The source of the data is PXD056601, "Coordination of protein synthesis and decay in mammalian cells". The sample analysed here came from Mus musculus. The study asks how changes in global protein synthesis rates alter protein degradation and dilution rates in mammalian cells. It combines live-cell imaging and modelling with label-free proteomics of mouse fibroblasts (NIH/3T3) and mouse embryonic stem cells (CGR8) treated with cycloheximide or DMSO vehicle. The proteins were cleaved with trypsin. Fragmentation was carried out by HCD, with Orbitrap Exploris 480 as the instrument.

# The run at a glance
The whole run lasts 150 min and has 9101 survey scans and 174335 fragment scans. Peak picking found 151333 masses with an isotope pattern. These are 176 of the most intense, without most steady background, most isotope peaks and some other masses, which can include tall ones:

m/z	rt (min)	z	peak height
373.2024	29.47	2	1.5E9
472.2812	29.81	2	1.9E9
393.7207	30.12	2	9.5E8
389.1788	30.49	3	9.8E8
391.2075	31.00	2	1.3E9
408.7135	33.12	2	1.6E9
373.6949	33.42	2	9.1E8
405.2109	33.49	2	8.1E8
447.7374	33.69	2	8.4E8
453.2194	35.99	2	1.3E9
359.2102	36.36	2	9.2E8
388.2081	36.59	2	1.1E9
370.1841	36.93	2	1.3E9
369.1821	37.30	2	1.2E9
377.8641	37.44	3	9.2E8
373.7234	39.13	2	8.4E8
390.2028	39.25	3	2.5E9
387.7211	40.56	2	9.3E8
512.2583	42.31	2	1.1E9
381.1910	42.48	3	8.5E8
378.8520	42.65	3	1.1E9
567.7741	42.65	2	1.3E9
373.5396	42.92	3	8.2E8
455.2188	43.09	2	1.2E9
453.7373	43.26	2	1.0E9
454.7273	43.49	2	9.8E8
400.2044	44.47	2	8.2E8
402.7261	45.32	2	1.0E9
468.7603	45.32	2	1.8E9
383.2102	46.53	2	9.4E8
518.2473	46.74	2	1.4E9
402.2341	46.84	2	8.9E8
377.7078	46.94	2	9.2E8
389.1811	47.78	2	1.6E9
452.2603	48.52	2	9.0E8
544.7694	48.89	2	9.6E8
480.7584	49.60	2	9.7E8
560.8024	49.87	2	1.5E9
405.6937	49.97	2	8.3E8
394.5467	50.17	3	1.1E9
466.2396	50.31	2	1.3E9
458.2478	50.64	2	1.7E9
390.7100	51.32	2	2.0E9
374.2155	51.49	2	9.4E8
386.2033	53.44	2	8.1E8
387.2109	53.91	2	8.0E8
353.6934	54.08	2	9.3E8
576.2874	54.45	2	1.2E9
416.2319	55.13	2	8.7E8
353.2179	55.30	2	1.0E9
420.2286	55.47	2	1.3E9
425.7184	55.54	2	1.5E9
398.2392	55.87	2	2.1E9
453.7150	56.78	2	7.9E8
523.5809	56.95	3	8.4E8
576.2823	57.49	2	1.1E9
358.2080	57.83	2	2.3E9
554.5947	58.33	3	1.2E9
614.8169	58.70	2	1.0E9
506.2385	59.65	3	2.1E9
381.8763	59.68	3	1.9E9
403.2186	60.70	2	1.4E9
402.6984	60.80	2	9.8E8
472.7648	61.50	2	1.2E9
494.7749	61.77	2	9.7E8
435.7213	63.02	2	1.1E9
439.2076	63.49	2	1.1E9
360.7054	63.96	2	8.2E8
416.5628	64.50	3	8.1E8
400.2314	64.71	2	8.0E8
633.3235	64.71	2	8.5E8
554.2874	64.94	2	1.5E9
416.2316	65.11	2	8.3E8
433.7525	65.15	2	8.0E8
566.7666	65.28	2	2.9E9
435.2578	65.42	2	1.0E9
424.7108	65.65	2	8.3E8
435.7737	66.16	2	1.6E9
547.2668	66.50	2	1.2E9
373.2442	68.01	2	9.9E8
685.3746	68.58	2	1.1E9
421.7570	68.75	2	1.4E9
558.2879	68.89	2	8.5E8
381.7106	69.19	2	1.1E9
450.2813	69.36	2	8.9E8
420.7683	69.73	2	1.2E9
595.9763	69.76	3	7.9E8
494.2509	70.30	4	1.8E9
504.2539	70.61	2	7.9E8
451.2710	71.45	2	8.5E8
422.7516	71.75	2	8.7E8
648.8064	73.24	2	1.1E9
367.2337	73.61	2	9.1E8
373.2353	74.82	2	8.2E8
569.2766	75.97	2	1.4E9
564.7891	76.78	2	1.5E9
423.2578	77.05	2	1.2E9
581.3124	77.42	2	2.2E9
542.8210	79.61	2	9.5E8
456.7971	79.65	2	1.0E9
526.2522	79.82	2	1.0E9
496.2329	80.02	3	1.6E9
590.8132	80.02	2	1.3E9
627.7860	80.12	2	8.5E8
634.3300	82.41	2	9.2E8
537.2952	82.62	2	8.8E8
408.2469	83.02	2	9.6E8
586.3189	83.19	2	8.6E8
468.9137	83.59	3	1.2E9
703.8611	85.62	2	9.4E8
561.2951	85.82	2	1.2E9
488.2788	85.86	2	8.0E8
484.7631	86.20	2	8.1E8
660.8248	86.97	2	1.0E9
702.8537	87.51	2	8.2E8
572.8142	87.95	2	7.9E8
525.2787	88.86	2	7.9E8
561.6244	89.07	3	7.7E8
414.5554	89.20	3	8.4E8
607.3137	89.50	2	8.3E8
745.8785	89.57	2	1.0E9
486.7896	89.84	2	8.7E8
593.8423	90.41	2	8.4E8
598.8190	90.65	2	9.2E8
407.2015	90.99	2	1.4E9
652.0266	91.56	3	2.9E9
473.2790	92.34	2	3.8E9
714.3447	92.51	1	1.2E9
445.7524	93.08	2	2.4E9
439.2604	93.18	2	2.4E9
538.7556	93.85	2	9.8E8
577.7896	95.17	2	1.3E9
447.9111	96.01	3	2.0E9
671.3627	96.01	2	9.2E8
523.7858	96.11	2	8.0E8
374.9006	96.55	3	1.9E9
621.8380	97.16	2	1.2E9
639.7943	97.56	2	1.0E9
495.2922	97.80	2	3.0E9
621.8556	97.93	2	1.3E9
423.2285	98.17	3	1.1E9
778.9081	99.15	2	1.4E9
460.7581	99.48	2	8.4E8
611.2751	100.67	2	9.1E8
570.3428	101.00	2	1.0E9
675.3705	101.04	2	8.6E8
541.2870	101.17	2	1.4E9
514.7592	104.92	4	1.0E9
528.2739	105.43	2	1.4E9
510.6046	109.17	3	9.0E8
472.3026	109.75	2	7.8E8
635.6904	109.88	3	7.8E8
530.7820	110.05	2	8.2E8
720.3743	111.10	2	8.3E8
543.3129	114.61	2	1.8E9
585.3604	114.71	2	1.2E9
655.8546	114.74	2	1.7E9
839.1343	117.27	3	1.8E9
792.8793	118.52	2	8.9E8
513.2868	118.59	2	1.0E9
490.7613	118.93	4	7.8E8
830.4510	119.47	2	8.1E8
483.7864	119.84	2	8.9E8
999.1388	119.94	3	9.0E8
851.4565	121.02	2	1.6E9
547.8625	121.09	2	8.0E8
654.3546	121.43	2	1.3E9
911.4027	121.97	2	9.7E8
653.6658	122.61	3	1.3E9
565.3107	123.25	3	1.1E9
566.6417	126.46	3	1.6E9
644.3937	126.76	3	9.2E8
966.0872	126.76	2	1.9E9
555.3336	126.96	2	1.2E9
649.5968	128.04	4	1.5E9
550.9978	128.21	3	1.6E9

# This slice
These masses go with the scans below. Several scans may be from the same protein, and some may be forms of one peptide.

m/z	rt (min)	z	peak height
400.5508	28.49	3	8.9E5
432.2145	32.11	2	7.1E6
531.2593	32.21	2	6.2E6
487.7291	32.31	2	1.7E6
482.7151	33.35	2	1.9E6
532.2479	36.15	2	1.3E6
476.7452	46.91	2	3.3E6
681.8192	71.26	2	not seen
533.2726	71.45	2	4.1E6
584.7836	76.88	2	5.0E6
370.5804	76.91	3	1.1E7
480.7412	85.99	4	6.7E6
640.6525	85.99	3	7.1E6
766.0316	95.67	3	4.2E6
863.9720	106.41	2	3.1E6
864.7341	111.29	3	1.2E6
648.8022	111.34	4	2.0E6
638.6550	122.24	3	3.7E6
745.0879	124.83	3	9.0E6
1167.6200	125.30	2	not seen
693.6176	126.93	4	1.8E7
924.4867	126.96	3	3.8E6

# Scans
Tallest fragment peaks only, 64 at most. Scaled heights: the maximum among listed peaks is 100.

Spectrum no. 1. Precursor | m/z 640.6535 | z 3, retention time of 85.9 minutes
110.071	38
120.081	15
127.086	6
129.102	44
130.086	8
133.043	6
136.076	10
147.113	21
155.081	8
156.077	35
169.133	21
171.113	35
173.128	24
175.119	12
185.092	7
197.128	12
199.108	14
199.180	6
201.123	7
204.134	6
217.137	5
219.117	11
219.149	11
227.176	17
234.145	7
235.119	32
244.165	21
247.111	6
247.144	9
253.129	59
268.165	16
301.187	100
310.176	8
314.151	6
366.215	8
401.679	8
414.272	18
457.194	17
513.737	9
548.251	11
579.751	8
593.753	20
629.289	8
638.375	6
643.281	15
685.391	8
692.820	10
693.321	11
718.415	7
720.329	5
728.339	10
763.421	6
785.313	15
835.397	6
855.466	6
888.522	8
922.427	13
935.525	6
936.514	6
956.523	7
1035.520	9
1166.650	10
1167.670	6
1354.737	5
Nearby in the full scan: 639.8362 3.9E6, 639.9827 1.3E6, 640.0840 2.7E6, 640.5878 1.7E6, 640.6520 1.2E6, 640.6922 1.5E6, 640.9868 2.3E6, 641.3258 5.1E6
Call: KTC(+57.02)EEHQLC(+57.02)VVAVLPH [secure]
Fragment ions:
- y2, 253.13
- immonium H, 110.07
- y1, 156.08
- y2-H2O, 235.12
- b9++, 593.75
- b7++, 457.19
- b10++, 643.28
- b11++ M+1, 693.32
- b12++, 728.34
- b11++, 692.82
- b8++, 513.74
- y3, 366.22
- immonium C(cam), 133.04

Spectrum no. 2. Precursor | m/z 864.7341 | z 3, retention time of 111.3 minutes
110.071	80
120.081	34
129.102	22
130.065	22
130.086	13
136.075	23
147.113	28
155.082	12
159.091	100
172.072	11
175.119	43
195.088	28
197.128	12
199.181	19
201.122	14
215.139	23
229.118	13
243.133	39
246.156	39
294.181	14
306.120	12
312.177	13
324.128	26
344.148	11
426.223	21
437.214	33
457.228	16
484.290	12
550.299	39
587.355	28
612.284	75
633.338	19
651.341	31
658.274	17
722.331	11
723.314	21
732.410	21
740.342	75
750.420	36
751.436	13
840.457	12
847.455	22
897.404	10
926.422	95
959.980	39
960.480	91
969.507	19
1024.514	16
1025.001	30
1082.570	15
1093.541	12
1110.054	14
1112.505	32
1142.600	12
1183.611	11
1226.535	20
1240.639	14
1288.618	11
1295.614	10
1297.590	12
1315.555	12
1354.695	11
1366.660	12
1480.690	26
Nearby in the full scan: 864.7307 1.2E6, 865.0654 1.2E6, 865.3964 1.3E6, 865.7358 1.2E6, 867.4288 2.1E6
Call: HGELITVLDDSDANWWQGENHR [secure]
Fragment ions:
- immonium W, 159.09
- y7, 926.42
- immonium H, 110.07
- y6, 740.34
- y5, 612.28
- y1, 175.12
- b5, 550.30
- EL internal, 243.13
- b7, 750.42
- b4, 437.21
- y8, 1112.51
- b6, 651.34
- b2, 195.09
- b3, 324.13
- b14, 1480.69
- IT internal, 215.14
- y3, 426.22
- y6-NH3, 723.31
- b7-H2O, 732.41
- y9, 1226.54
- b6-H2O, 633.34
- TV internal, 201.12
- LD internal, 229.12
- y2, 312.18
- b3-H2O, 306.12
- b10, 1093.54
- IT-H2O internal, 197.13
- b13, 1366.66
- y10, 1297.59
- LDD internal, 344.15
- y6-H2O, 722.33
- b12, 1295.61

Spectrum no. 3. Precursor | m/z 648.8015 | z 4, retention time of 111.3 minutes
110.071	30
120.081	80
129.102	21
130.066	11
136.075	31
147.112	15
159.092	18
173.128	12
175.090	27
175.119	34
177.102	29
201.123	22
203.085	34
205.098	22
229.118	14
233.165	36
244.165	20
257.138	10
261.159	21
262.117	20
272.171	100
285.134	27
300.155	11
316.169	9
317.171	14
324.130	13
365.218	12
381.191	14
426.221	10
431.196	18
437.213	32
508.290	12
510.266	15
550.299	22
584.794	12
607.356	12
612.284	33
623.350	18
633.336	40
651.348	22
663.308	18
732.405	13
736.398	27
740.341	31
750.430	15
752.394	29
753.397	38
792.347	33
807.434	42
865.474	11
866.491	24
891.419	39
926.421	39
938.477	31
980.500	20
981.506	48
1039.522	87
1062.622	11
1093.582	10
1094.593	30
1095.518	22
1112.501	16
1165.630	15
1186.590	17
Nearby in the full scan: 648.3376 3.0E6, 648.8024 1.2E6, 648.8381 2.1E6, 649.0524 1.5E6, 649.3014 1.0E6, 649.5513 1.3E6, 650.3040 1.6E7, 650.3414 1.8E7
The same neutral mass as scan 2, in a different charge state and at about the same time. The peaks in common include scan 2's b5, b6, y1, y3, y5, y6, y7 and y8.
Call: HGELITVLDDSDANWWQGENHR [probable]
Fragment ions:
- b6-H2O, 633.34
- y7, 926.42
- y1, 175.12
- y5, 612.28
- b4, 437.21
- y6, 740.34
- immonium H, 110.07
- y3-NH3++, 205.10
- b5, 550.30
- b6, 651.35
- immonium W, 159.09
- y8, 1112.50
- b6-H2O++, 317.17
- b3, 324.13
- b7-H2O, 732.41
- GEL internal, 300.16
- y3, 426.22
Looks chimeric with: MALDIEIATYR (2+, m/z 648.34): b2 203.09, b3 316.17, b4 431.20, y4 510.27, y5 623.35, y6 752.39, y7 865.47, y8 980.50, y9 1093.58

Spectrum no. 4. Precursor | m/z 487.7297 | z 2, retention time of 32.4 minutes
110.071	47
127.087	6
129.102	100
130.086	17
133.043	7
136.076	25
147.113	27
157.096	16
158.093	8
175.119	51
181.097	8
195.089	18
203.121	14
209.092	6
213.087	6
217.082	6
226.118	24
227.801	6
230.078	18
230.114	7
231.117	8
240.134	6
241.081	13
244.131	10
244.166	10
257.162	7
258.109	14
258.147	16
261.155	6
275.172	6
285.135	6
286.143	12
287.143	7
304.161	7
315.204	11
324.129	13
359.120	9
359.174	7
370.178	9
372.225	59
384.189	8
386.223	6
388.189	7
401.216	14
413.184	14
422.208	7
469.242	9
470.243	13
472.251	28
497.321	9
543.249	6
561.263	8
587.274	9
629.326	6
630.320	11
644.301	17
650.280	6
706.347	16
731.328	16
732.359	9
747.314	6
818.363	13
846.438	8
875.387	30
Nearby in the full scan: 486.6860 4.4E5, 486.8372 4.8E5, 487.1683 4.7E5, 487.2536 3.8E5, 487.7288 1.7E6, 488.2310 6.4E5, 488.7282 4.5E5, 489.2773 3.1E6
Call: VGSSGDAPER [secure]
Fragment ions:
- a2, 129.10
- y1, 175.12
- y9, 875.39
- y4, 472.25
- b3-H2O, 226.12
- y6, 644.30
- b2, 157.10
- y7, 731.33
- y3, 401.22
- y8, 818.36
- b3, 244.13
- y5, 587.27
- b5-H2O, 370.18
- y3-NH3, 384.19
- y1-NH3, 158.09
- y2, 304.16
- b5, 388.19
- y5-H2O++, 285.14

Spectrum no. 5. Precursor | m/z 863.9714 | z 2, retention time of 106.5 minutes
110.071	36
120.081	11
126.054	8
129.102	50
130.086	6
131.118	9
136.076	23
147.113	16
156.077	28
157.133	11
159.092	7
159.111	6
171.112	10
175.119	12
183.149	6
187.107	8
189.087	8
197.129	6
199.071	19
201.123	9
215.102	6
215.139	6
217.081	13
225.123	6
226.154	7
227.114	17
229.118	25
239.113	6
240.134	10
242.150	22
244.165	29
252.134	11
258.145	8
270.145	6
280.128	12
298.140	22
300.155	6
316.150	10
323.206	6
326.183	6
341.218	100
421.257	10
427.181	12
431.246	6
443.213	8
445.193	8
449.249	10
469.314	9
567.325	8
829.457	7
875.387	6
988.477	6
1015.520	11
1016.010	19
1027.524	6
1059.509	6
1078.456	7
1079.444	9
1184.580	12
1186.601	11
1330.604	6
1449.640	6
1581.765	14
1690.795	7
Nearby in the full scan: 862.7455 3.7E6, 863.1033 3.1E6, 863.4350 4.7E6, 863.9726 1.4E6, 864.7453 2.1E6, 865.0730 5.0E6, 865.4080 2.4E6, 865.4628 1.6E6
Call: VAEKLDEIYVAGLVAH [probable]
Fragment ions:
- immonium H, 110.07
- y1, 156.08
- immonium Y, 136.08
- y2, 227.11
- y11, 1186.60
- b2, 171.11
- y4-H2O, 421.26
- y6, 567.33
- y8, 829.46
- y3, 326.18
- b3, 300.16

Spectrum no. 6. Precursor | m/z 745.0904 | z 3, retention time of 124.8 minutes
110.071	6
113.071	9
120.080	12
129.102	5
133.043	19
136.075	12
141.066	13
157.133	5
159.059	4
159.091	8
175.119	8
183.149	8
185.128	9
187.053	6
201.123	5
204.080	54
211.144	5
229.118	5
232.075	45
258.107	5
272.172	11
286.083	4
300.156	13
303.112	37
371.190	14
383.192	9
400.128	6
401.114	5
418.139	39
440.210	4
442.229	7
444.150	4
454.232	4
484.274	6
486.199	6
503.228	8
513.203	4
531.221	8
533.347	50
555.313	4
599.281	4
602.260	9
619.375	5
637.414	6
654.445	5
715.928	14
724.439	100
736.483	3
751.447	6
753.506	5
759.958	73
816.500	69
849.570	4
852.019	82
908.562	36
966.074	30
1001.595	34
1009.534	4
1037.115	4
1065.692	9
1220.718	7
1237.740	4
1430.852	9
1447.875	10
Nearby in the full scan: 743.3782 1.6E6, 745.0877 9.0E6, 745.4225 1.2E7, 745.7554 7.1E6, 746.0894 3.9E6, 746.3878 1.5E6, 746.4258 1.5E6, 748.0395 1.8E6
Call: C(+57.02)AADLALAPLGDAQLVLLRPR [secure]
Fragment ions:
- y13++, 724.44
- y16++, 852.02
- y14++, 759.96
- y15++, 816.50
- a2, 204.08
- y9++, 533.35
- b2, 232.08
- b4, 418.14
- b3, 303.11
- y17++, 908.56
- y19++, 1001.60
- y18++, 966.07
- a1, 133.04
- y13-NH3++, 715.93
- AADL internal, 371.19
- ADL internal, 300.16
- y2, 272.17
- y13, 1447.88
- b6, 602.26
- y9, 1065.69
- y13-NH3, 1430.85
- PLGD internal, 383.19
- LA internal, 185.13
- b5, 531.22
- y1, 175.12
- a5, 503.23
- PL-CO internal, 183.15
- y11-NH3, 1220.72
- y5-NH3, 637.41
- b4-H2O, 400.13
- y14-NH3++, 751.45
- y5, 654.45
- y11++, 619.38
- DL internal, 229.12
- LA-CO internal, 157.13
- y6, 753.51
- PL internal, 211.14
- DL-CO internal, 201.12
- AAD internal, 258.11
- y20++, 1037.12
- y11, 1237.74
- y7-NH3, 849.57
- PLGDA internal, 454.23
- y6-NH3, 736.48

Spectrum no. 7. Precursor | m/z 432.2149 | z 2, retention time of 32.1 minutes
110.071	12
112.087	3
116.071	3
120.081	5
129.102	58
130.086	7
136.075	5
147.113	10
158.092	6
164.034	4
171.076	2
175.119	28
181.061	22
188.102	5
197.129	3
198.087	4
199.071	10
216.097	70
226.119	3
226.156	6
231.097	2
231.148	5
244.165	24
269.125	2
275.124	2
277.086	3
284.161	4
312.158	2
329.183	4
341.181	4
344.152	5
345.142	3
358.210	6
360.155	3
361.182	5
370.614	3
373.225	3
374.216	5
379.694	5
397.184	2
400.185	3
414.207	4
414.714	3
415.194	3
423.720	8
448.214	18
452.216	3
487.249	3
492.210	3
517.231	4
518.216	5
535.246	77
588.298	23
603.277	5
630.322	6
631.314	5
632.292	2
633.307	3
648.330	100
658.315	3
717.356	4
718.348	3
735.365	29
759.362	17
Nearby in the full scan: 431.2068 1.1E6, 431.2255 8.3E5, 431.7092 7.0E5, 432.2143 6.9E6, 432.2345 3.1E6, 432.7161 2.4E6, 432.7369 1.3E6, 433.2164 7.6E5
Call: SQLSSGER [secure]
Fragment ions:
- y6, 648.33
- y5, 535.25
- b2, 216.10
- y1, 175.12
- y4, 448.21
- y7-NH3, 759.36
- b2-NH3, 199.07
- y1-NH3, 158.09
- y6-H2O, 630.32
- y3, 361.18
- a2, 188.10
- y5-NH3, 518.22
- y3-NH3, 344.15
- y7-H2O++, 379.69
- b3, 329.18
- y5-H2O, 517.23
- b2-H2O, 198.09
- immonium R-NH3, 112.09
- b3-NH3, 312.16
Looks chimeric with: KFTENPK (2+, m/z 432.23): y1 147.11, y2 244.17, y3 358.21, y4 487.25, y5 588.30, b6 717.36, y6 735.37

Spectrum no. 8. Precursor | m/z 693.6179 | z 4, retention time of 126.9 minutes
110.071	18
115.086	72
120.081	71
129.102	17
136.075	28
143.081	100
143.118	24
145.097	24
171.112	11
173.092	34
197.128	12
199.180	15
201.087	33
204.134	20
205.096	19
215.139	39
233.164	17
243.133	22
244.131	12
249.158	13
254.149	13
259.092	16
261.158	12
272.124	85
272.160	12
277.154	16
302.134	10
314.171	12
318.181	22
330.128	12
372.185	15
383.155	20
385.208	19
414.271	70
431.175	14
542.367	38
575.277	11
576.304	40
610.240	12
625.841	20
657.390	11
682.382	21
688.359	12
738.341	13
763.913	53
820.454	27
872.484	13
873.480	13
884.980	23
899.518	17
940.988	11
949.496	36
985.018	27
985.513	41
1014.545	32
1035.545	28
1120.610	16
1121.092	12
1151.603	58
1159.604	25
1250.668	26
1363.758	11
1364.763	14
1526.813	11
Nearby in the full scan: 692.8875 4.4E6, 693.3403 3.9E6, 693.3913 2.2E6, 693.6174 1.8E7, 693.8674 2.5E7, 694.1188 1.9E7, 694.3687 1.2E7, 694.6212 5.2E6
Call: AAELFGLTAEEIYLVHDELDKPLGK [secure]
Fragment ions:
- b2, 143.08
- b3, 272.12
- a2, 115.09
- immonium F, 120.08
- y4, 414.27
- y10, 1151.60
- y13++, 763.91
- y17++ M+1, 985.51
- y10++, 576.30
- LT internal, 215.14
- y5, 542.37
- y16++, 949.50
- TA internal, 173.09
- AE internal, 201.09
- y9, 1014.55
- immonium Y, 136.08
- y18++, 1035.55
- y14++, 820.45
- y17++, 985.02
- y11, 1250.67
- GL-CO internal, 143.12
- TA-CO internal, 145.10
- y15++, 884.98
- EL internal, 243.13
- LFG internal, 318.18
- y12++, 682.38
- y11++, 625.84
- y2, 204.13
- b4, 385.21
- FG internal, 205.10
- immonium H, 110.07
- y1-H2O, 129.10
- y8, 899.52
- LF-CO internal, 233.16
- IY internal, 277.15
- EE internal, 259.09
- y12 M+1, 1364.76
- TAEE internal, 431.18
- IY-CO internal, 249.16
- GLT-H2O internal, 254.15
- GLT internal, 272.16
- LT-H2O internal, 197.13
- LF internal, 261.16
- a3, 244.13
- AEE internal, 330.13
- AEL internal, 314.17
- y16-NH3++, 940.99
- y12, 1363.76
- GL internal, 171.11
- y13, 1526.81
- y6, 657.39
- TAE internal, 302.13

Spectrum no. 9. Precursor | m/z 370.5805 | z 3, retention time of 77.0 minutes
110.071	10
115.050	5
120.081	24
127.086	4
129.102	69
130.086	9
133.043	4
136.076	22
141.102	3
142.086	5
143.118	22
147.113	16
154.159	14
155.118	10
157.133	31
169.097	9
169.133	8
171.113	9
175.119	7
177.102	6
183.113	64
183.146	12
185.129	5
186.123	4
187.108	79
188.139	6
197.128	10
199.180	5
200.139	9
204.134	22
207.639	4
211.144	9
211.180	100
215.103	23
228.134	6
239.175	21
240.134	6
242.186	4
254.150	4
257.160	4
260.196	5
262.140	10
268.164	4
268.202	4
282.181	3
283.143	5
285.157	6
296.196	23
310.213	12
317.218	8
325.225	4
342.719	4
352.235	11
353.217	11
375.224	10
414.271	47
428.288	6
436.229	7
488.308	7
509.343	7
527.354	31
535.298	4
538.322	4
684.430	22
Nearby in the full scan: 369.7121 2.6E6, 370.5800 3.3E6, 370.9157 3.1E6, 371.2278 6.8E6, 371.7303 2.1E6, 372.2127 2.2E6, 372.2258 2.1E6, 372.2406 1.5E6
Call: AIIKPVIIDK [probable]
Fragment ions:
- y1-H2O, 129.10
- a2, 157.13
- y6, 684.43
- y1, 147.11
- y2, 262.14
- y3, 375.22
- y1-NH3, 130.09
- y4, 488.31
- b2, 185.13
- y6++, 342.72

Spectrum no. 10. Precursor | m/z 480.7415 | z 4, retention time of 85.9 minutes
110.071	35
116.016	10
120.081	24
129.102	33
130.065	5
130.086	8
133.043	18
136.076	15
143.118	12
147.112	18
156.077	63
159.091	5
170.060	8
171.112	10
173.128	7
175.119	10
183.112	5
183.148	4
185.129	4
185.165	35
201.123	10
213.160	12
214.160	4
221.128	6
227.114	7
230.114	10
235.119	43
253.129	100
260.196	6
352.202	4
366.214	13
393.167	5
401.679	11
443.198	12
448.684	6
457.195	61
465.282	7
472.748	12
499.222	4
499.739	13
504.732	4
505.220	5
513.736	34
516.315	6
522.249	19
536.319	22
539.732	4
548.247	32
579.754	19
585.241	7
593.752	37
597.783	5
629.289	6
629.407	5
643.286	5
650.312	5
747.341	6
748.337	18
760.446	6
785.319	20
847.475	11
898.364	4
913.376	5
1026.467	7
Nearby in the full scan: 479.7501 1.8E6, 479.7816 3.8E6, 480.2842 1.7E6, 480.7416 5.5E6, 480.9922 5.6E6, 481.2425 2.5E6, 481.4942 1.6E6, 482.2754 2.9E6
Same neutral mass as scan 1, in a different charge state and at about the same time. Recurring here: scan 1's b7++, b8++, b9++, b10++, y1, y2 and y3.
Call: KTC(+57.02)EEHQLC(+57.02)VVAVLPH [secure]
Fragment ions:
- y2, 253.13
- y1, 156.08
- b7++, 457.20
- y2-H2O, 235.12
- b9++, 593.75
- immonium H, 110.07
- VL-CO internal, 185.17
- b8++, 513.74
- y5, 536.32
- b6, 785.32
- immonium C(cam), 133.04
- y3, 366.21
- VA-CO internal, 143.12
- VL internal, 213.16
- VA internal, 171.11
- b8, 1026.47
- b9-NH3++, 585.24
- y4, 465.28
- b7-NH3++, 448.68
- b6++, 393.17
- b7, 913.38
- b10++, 643.29
- b8-NH3++, 505.22
- b8-H2O++, 504.73

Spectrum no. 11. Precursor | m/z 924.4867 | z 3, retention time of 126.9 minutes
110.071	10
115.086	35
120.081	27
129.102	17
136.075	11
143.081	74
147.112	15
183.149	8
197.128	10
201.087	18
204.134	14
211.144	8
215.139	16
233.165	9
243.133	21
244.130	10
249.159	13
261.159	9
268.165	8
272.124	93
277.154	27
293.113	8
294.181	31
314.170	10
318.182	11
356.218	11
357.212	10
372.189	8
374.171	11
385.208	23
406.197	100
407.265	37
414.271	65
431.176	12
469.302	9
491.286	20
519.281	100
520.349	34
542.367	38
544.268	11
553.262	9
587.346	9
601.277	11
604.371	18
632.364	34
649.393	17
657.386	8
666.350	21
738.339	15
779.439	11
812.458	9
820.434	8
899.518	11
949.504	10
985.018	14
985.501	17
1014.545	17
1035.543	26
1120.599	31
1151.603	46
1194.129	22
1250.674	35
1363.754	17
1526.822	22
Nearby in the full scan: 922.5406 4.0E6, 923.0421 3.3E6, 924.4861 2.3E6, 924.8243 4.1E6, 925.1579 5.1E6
Same neutral mass as scan 8, in a different charge state and at about the same time. Recurring here: scan 8's y9, y10, y11, y12, y13, y16++, y17++ and y18++.
Call: AAELFGLTAEEIYLVHDELDKPLGK [secure]
Fragment ions:
- EIYL internal, 519.28
- EIY internal, 406.20
- b3, 272.12
- b2, 143.08
- y4, 414.27
- y10, 1151.60
- y5, 542.37
- a2, 115.09
- y11, 1250.67
- y20++, 1120.60
- immonium F, 120.08
- IY internal, 277.15
- y18++, 1035.54
- b4, 385.21
- y21++, 1194.13
- y13, 1526.82
- EL internal, 243.13
- AE internal, 201.09
- y1-H2O, 129.10
- b10-H2O, 985.50
- y12, 1363.75
- y9, 1014.55
- LT internal, 215.14
- y1, 147.11
- y17++, 985.02
- y2, 204.13
- IY-CO internal, 249.16
- TAEE internal, 431.18
- immonium Y, 136.08
- y8, 899.52
- LFG internal, 318.18
- a3, 244.13
- immonium H, 110.07
- AEL internal, 314.17
- y16++, 949.50
- LT-H2O internal, 197.13
- a4, 357.21
- LF internal, 261.16
- LF-CO internal, 233.17
- PLG internal, 268.17
- y6, 657.39
- PL internal, 211.14
- PL-CO internal, 183.15

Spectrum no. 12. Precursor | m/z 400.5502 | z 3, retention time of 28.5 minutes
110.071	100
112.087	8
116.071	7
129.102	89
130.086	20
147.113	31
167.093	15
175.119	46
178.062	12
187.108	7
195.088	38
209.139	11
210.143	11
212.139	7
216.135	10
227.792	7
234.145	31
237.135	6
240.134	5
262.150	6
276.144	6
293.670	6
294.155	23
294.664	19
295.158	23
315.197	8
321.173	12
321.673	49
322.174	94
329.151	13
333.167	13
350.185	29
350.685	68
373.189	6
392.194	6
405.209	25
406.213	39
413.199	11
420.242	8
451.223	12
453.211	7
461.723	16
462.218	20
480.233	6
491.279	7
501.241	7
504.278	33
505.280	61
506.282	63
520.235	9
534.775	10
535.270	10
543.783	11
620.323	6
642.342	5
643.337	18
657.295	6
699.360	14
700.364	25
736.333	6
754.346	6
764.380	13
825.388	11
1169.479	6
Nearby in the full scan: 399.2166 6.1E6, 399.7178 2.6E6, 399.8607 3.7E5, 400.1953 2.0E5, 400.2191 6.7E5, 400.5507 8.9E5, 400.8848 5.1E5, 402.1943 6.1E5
Call: LKGHGSEASVSK [secure]
Fragment ions:
- immonium H, 110.07
- y1-H2O, 129.10
- y2, 234.15
- y1, 147.11
- y1-NH3, 130.09
- y8, 764.38
- y9++, 451.22
- y11++, 543.78
- y2-H2O, 216.14
- y11-H2O++, 534.78
- y11-NH3++, 535.27
- y4, 420.24
- y3-H2O, 315.20
- y5, 491.28
- y6, 620.32

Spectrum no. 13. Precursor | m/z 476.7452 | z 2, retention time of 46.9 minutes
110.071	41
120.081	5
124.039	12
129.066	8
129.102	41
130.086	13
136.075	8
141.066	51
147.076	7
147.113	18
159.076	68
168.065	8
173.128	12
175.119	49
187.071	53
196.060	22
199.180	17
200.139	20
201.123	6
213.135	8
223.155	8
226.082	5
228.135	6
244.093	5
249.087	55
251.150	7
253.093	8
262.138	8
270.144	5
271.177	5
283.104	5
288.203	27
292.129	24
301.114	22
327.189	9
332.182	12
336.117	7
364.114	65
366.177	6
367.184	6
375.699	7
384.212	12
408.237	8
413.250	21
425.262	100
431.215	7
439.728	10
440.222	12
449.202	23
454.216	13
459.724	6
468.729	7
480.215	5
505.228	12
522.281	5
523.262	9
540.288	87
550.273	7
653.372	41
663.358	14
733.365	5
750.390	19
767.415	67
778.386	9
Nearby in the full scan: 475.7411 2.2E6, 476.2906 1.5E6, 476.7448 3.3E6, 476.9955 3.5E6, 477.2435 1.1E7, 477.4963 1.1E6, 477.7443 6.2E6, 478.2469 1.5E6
Call: no peptide assigned

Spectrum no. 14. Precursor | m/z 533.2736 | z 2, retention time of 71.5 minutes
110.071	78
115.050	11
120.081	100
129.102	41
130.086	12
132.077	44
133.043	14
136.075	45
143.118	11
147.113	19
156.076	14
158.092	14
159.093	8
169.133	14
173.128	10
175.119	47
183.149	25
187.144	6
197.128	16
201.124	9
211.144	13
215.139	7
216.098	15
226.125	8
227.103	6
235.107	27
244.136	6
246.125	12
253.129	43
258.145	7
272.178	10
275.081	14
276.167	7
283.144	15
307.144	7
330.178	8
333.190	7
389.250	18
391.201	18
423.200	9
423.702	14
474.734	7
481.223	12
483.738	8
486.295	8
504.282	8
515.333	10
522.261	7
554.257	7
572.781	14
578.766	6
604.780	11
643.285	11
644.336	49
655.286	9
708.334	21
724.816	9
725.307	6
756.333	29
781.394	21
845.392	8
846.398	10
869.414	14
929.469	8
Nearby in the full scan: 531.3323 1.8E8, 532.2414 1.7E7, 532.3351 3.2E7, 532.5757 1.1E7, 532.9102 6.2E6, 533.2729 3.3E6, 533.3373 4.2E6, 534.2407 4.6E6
Call: VPLTSSPMPH [secure]
Fragment ions:
- immonium H, 110.07
- y2, 253.13
- y7, 756.33
- b2, 197.13
- a2, 169.13
- y8, 869.41
- y1, 156.08
- y4, 481.22
- y6, 655.29
- y9++, 483.74
- y9-H2O++, 474.73

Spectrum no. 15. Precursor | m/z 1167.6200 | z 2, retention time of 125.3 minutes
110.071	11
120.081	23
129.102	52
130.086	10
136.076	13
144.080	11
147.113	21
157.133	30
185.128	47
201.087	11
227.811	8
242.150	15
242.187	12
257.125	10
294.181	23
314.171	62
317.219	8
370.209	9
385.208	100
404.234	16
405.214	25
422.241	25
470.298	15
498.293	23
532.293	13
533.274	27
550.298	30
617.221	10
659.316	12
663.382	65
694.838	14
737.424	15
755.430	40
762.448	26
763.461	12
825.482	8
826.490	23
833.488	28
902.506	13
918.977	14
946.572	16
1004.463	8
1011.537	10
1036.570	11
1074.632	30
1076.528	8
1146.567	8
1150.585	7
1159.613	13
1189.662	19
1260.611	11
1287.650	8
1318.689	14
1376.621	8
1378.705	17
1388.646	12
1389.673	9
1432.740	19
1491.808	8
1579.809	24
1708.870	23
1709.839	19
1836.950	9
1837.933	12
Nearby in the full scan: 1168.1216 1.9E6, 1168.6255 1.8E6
Call: AIEALKEFNEDGALAVLQQFK [secure]
Fragment ions:
- b4, 385.21
- y5, 663.38
- b3, 314.17
- y1-H2O, 129.10
- b2, 185.13
- b7, 755.43
- a2, 157.13
- y4, 550.30
- y10, 1074.63
- y7, 833.49
- y4-NH3, 533.27
- y6, 762.45
- y3, 422.24
- y3-NH3, 405.21
- y14, 1579.81
- y2, 294.18
- b5, 498.29
- immonium F, 120.08
- y1, 147.11
- y13, 1432.74
- y11, 1189.66
- y8, 946.57
- LQ internal, 242.15
- a5, 470.30
- b7-H2O, 737.42
- b13++, 694.84
- y12, 1318.69
- y16++, 918.98
- b8, 902.51
- LK internal, 242.19
- b12++, 659.32
- b11, 1260.61
- EA internal, 201.09
- QQ internal, 257.13
- y1-NH3, 130.09
- y16, 1836.95
- LQQ internal, 370.21

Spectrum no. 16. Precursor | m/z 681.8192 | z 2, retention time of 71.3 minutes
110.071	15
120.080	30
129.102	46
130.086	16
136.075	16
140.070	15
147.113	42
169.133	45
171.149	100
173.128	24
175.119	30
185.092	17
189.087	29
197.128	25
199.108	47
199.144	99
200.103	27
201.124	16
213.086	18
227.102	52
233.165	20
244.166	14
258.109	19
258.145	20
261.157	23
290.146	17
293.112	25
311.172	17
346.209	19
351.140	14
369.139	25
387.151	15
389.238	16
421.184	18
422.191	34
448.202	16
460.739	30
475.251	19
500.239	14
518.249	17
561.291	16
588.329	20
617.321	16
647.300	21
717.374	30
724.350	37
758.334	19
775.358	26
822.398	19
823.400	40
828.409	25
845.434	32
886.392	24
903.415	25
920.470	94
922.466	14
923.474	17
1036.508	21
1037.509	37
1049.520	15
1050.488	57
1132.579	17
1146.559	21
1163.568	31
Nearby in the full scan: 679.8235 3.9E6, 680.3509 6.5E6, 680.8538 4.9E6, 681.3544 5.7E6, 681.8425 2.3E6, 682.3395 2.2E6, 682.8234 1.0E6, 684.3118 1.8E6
Call: SEPEPVYIDEGK [probable]
Fragment ions:
- y8, 920.47
- y1-H2O, 129.10
- y1, 147.11
- y6, 724.35
- y8++, 460.74
- a2, 189.09
- y10, 1146.56
- y1-NH3, 130.09
- y5, 561.29
- y4, 448.20
- immonium Y, 136.08
- y9, 1049.52

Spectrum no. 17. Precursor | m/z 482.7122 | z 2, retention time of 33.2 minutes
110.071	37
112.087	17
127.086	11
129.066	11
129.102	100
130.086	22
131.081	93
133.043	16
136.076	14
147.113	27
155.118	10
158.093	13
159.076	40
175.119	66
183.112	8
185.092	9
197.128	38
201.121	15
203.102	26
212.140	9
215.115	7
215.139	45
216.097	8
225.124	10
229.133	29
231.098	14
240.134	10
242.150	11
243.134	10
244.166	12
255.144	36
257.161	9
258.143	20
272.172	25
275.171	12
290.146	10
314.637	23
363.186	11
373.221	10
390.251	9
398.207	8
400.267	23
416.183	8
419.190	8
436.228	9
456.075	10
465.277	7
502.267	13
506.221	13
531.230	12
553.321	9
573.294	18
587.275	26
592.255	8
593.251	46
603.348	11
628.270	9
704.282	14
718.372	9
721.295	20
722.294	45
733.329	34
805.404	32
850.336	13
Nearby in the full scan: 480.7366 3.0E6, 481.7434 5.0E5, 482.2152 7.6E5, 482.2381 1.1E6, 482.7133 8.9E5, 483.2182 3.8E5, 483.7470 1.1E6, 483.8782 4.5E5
Call: ELESSEDR [secure]
Fragment ions:
- y1, 175.12
- y5, 593.25
- y6, 722.29
- a2, 215.14
- immonium R-NH3, 112.09
- y6-H2O, 704.28
- y4, 506.22
- y1-NH3, 158.09
- b2, 243.13
- b2-H2O, 225.12
- y2, 290.15
- y3, 419.19

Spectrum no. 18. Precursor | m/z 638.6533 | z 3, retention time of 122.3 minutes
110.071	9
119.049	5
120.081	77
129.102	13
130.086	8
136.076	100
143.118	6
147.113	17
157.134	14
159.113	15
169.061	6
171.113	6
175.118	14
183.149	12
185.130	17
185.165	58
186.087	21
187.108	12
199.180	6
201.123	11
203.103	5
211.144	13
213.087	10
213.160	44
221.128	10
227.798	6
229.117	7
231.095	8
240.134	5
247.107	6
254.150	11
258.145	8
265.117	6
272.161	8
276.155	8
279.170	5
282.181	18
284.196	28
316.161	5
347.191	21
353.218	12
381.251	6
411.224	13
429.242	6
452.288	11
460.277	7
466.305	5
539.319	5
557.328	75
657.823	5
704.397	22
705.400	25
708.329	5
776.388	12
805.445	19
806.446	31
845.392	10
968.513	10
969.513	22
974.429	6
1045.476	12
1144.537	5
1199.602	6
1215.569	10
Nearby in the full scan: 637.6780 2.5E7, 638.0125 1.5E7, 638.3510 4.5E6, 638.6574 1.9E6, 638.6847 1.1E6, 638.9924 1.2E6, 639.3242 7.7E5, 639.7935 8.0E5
Call: ANVMALVAVAEHAGEFER [secure]
Fragment ions:
- immonium F, 120.08
- b2, 186.09
- y1, 175.12
- y9, 1045.48
- y7, 845.39
- y11, 1215.57
- immonium H, 110.07
- b2-NH3, 169.06
- y8, 974.43
- y6, 708.33
- y12++, 657.82
- y10, 1144.54

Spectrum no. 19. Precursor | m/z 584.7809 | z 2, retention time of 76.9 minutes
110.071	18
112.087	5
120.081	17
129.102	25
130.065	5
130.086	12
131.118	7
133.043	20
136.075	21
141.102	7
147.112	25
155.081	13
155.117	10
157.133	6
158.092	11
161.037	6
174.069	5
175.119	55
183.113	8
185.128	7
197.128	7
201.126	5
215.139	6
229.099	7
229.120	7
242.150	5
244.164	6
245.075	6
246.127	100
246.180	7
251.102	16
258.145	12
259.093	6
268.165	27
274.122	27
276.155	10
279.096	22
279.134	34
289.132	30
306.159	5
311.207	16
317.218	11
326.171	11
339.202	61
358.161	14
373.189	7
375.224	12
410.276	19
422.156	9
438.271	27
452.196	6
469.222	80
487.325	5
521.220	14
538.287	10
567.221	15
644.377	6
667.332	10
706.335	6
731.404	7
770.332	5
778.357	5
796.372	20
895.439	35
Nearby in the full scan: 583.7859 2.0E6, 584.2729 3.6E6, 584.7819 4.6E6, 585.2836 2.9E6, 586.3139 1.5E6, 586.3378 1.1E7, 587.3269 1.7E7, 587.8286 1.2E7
Call: C(+57.02)LVEEYVEK [secure]
Fragment ions:
- a2, 246.13
- y7, 895.44
- b2, 274.12
- y1-H2O, 129.10
- y1, 147.11
- immonium Y, 136.08
- a1, 133.04
- y6, 796.37
- VEE internal, 358.16
- VEEY internal, 521.22
- y3, 375.22
- y2-H2O, 258.15
- y1-NH3, 130.09
- y2, 276.16
- y4, 538.29
- y5, 667.33
- EEY internal, 422.16
- b3, 373.19
- y6-H2O, 778.36

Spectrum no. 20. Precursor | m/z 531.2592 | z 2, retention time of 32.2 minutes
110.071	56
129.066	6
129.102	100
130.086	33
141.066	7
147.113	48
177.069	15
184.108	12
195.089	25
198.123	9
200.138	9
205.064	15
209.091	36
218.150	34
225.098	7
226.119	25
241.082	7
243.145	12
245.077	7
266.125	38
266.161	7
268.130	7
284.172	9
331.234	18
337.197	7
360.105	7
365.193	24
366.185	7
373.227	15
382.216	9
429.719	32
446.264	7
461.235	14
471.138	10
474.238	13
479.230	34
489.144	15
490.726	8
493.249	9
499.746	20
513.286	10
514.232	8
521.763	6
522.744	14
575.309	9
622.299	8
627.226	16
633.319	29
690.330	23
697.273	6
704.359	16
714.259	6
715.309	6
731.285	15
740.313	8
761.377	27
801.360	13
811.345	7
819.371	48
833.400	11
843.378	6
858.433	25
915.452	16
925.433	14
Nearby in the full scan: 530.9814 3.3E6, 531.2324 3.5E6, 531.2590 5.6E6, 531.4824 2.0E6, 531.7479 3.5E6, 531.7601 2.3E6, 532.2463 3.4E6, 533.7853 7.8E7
Call: NKEDEDIAK [secure]
Fragment ions:
- y1-H2O, 129.10
- y1, 147.11
- y7, 819.37
- y2, 218.15
- y1-NH3, 130.09
- b2-NH3, 226.12
- y6, 690.33
- y3, 331.23
- b6, 731.29
- EDED internal, 489.14
- precursor-NH3++, 522.74
- y8++, 474.24
- y7-H2O, 801.36
- b2, 243.15
- y2-H2O, 200.14
- y5, 575.31
- DED internal, 360.11
- y4, 446.26
- b6-NH3, 714.26

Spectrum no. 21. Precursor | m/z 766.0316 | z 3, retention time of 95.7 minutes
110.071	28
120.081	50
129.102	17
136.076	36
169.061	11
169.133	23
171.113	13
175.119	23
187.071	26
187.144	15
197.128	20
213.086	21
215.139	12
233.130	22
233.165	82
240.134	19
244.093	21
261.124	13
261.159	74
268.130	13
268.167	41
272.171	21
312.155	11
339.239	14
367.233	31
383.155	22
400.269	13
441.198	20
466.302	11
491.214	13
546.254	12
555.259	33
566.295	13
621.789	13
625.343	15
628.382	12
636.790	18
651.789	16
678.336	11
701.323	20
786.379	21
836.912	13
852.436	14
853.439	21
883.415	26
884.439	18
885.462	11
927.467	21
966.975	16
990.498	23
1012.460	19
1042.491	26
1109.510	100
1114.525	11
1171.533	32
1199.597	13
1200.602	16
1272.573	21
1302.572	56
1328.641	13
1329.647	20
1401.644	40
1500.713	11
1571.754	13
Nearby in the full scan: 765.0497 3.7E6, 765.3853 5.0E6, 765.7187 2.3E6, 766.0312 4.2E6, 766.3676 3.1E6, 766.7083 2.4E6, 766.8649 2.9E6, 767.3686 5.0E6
Call: EGVDQPVAVVMEDSSQHEALR [secure]
Fragment ions:
- y11, 1302.57
- PVA internal, 268.17
- y12, 1401.64
- y10, 1171.53
- PVAV internal, 367.23
- immonium H, 110.07
- y9, 1042.49
- b2, 187.07
- y1, 175.12
- b4-H2O, 383.16
- y8, 927.47
- y14++, 786.38
- y12++, 701.32
- y16++, 884.44
- y11++, 651.79
- y5, 625.34
- b3-H2O, 268.13
- y14, 1571.75
- PVAVV internal, 466.30
- b2-H2O, 169.06
- y13, 1500.71
Looks chimeric with: LFTPYTEIEAENEQVEKPR (3+, m/z 765.05): b2 261.16, y2 272.17, y3 400.27, y5 628.38, y10 1199.60, y11 1328.64

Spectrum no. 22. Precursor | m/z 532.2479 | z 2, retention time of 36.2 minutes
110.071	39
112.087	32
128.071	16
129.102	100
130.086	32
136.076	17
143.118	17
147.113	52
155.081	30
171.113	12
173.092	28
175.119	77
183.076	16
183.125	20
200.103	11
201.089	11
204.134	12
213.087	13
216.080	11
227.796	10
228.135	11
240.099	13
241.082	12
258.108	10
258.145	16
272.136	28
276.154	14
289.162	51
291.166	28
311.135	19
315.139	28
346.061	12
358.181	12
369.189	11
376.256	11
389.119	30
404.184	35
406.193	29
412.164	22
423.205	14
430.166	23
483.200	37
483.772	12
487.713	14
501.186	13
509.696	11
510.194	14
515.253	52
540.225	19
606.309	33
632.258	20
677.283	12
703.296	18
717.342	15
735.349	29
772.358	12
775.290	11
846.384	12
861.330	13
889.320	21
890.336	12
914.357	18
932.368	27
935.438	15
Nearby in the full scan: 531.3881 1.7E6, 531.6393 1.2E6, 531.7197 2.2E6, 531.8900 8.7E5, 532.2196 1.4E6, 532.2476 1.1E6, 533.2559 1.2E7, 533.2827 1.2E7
Call: EAQESLDSGK [secure]
Fragment ions:
- y1-H2O, 129.10
- y1, 147.11
- y6, 606.31
- y1-NH3, 130.09
- y7, 735.35
- y4, 406.19
- a2, 173.09
- y3, 291.17
- b3-H2O, 311.14
- b2-H2O, 183.08
- y7-H2O, 717.34
- y8-H2O++, 423.21
- y8-NH3, 846.38
- y2, 204.13
- b2, 201.09

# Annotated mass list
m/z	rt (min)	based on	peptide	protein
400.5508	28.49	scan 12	LKGHGSEASVSK	Luzp1
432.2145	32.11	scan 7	SQLSSGER	Mcrip1
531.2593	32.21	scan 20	NKEDEDIAK	Stam2
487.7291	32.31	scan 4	VGSSGDAPER	a variant or close relative of Luzp1
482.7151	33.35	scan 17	ELESSEDR	Luzp1
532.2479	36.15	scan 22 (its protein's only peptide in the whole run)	EAQESLDSGK	Ttc12 (rests on one peptide)
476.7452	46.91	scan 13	unknown	-
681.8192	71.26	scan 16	SEPEPVYIDEGK	Stam2
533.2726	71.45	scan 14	VPLTSSPMPH	Nanp
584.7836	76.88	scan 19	C(+57.02)LVEEYVEK	Mcrip1
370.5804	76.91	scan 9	AIIKPVIIDK	Luzp1
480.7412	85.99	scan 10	KTC(+57.02)EEHQLC(+57.02)VVAVLPH	Pdia6
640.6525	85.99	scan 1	KTC(+57.02)EEHQLC(+57.02)VVAVLPH	Pdia6
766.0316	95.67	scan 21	EGVDQPVAVVMEDSSQHEALR	Luzp1
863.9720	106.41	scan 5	VAEKLDEIYVAGLVAH	Syncrip
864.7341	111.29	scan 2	HGELITVLDDSDANWWQGENHR	Stam2
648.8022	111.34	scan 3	HGELITVLDDSDANWWQGENHR	Stam2
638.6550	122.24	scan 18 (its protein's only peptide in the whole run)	ANVMALVAVAEHAGEFER	Tatdn3 (rests on one peptide)
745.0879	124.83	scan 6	C(+57.02)AADLALAPLGDAQLVLLRPR	Ptrh1
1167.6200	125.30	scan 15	AIEALKEFNEDGALAVLQQFK	Syncrip
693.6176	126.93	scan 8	AAELFGLTAEEIYLVHDELDKPLGK	Ptrh1
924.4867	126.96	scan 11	AAELFGLTAEEIYLVHDELDKPLGK	Ptrh1

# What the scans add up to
- Scans 2, 3, 16 and 20: 3 peptides of Signal transducing adapter molecule 2 (Stam2, O88811). These scans cover residues 164-172, 225-246 and 285-296 of its 523 residues.
- Scans 4, 9, 12, 17 and 21: 5 peptides of Leucine zipper protein 1 (Luzp1, Q8R4U7) or of its close relatives.
- Scans 5 and 15: 2 peptides of Heterogeneous nuclear ribonucleoprotein Q (Syncrip, Q7TMK9). These scans cover residues 39-54 and 61-81 of its 623 residues.
- Scans 6, 8 and 11: 2 peptides of Probable peptidyl-tRNA hydrolase (Ptrh1, Q8BW00). These scans cover residues 62-82 and 95-119 of its 204 residues.
- Scans 7 and 19: 2 peptides of Mapk-regulated corepressor-interacting protein 1 (Mcrip1, Q3UGS4). These scans cover residues 53-69 of its 97 residues.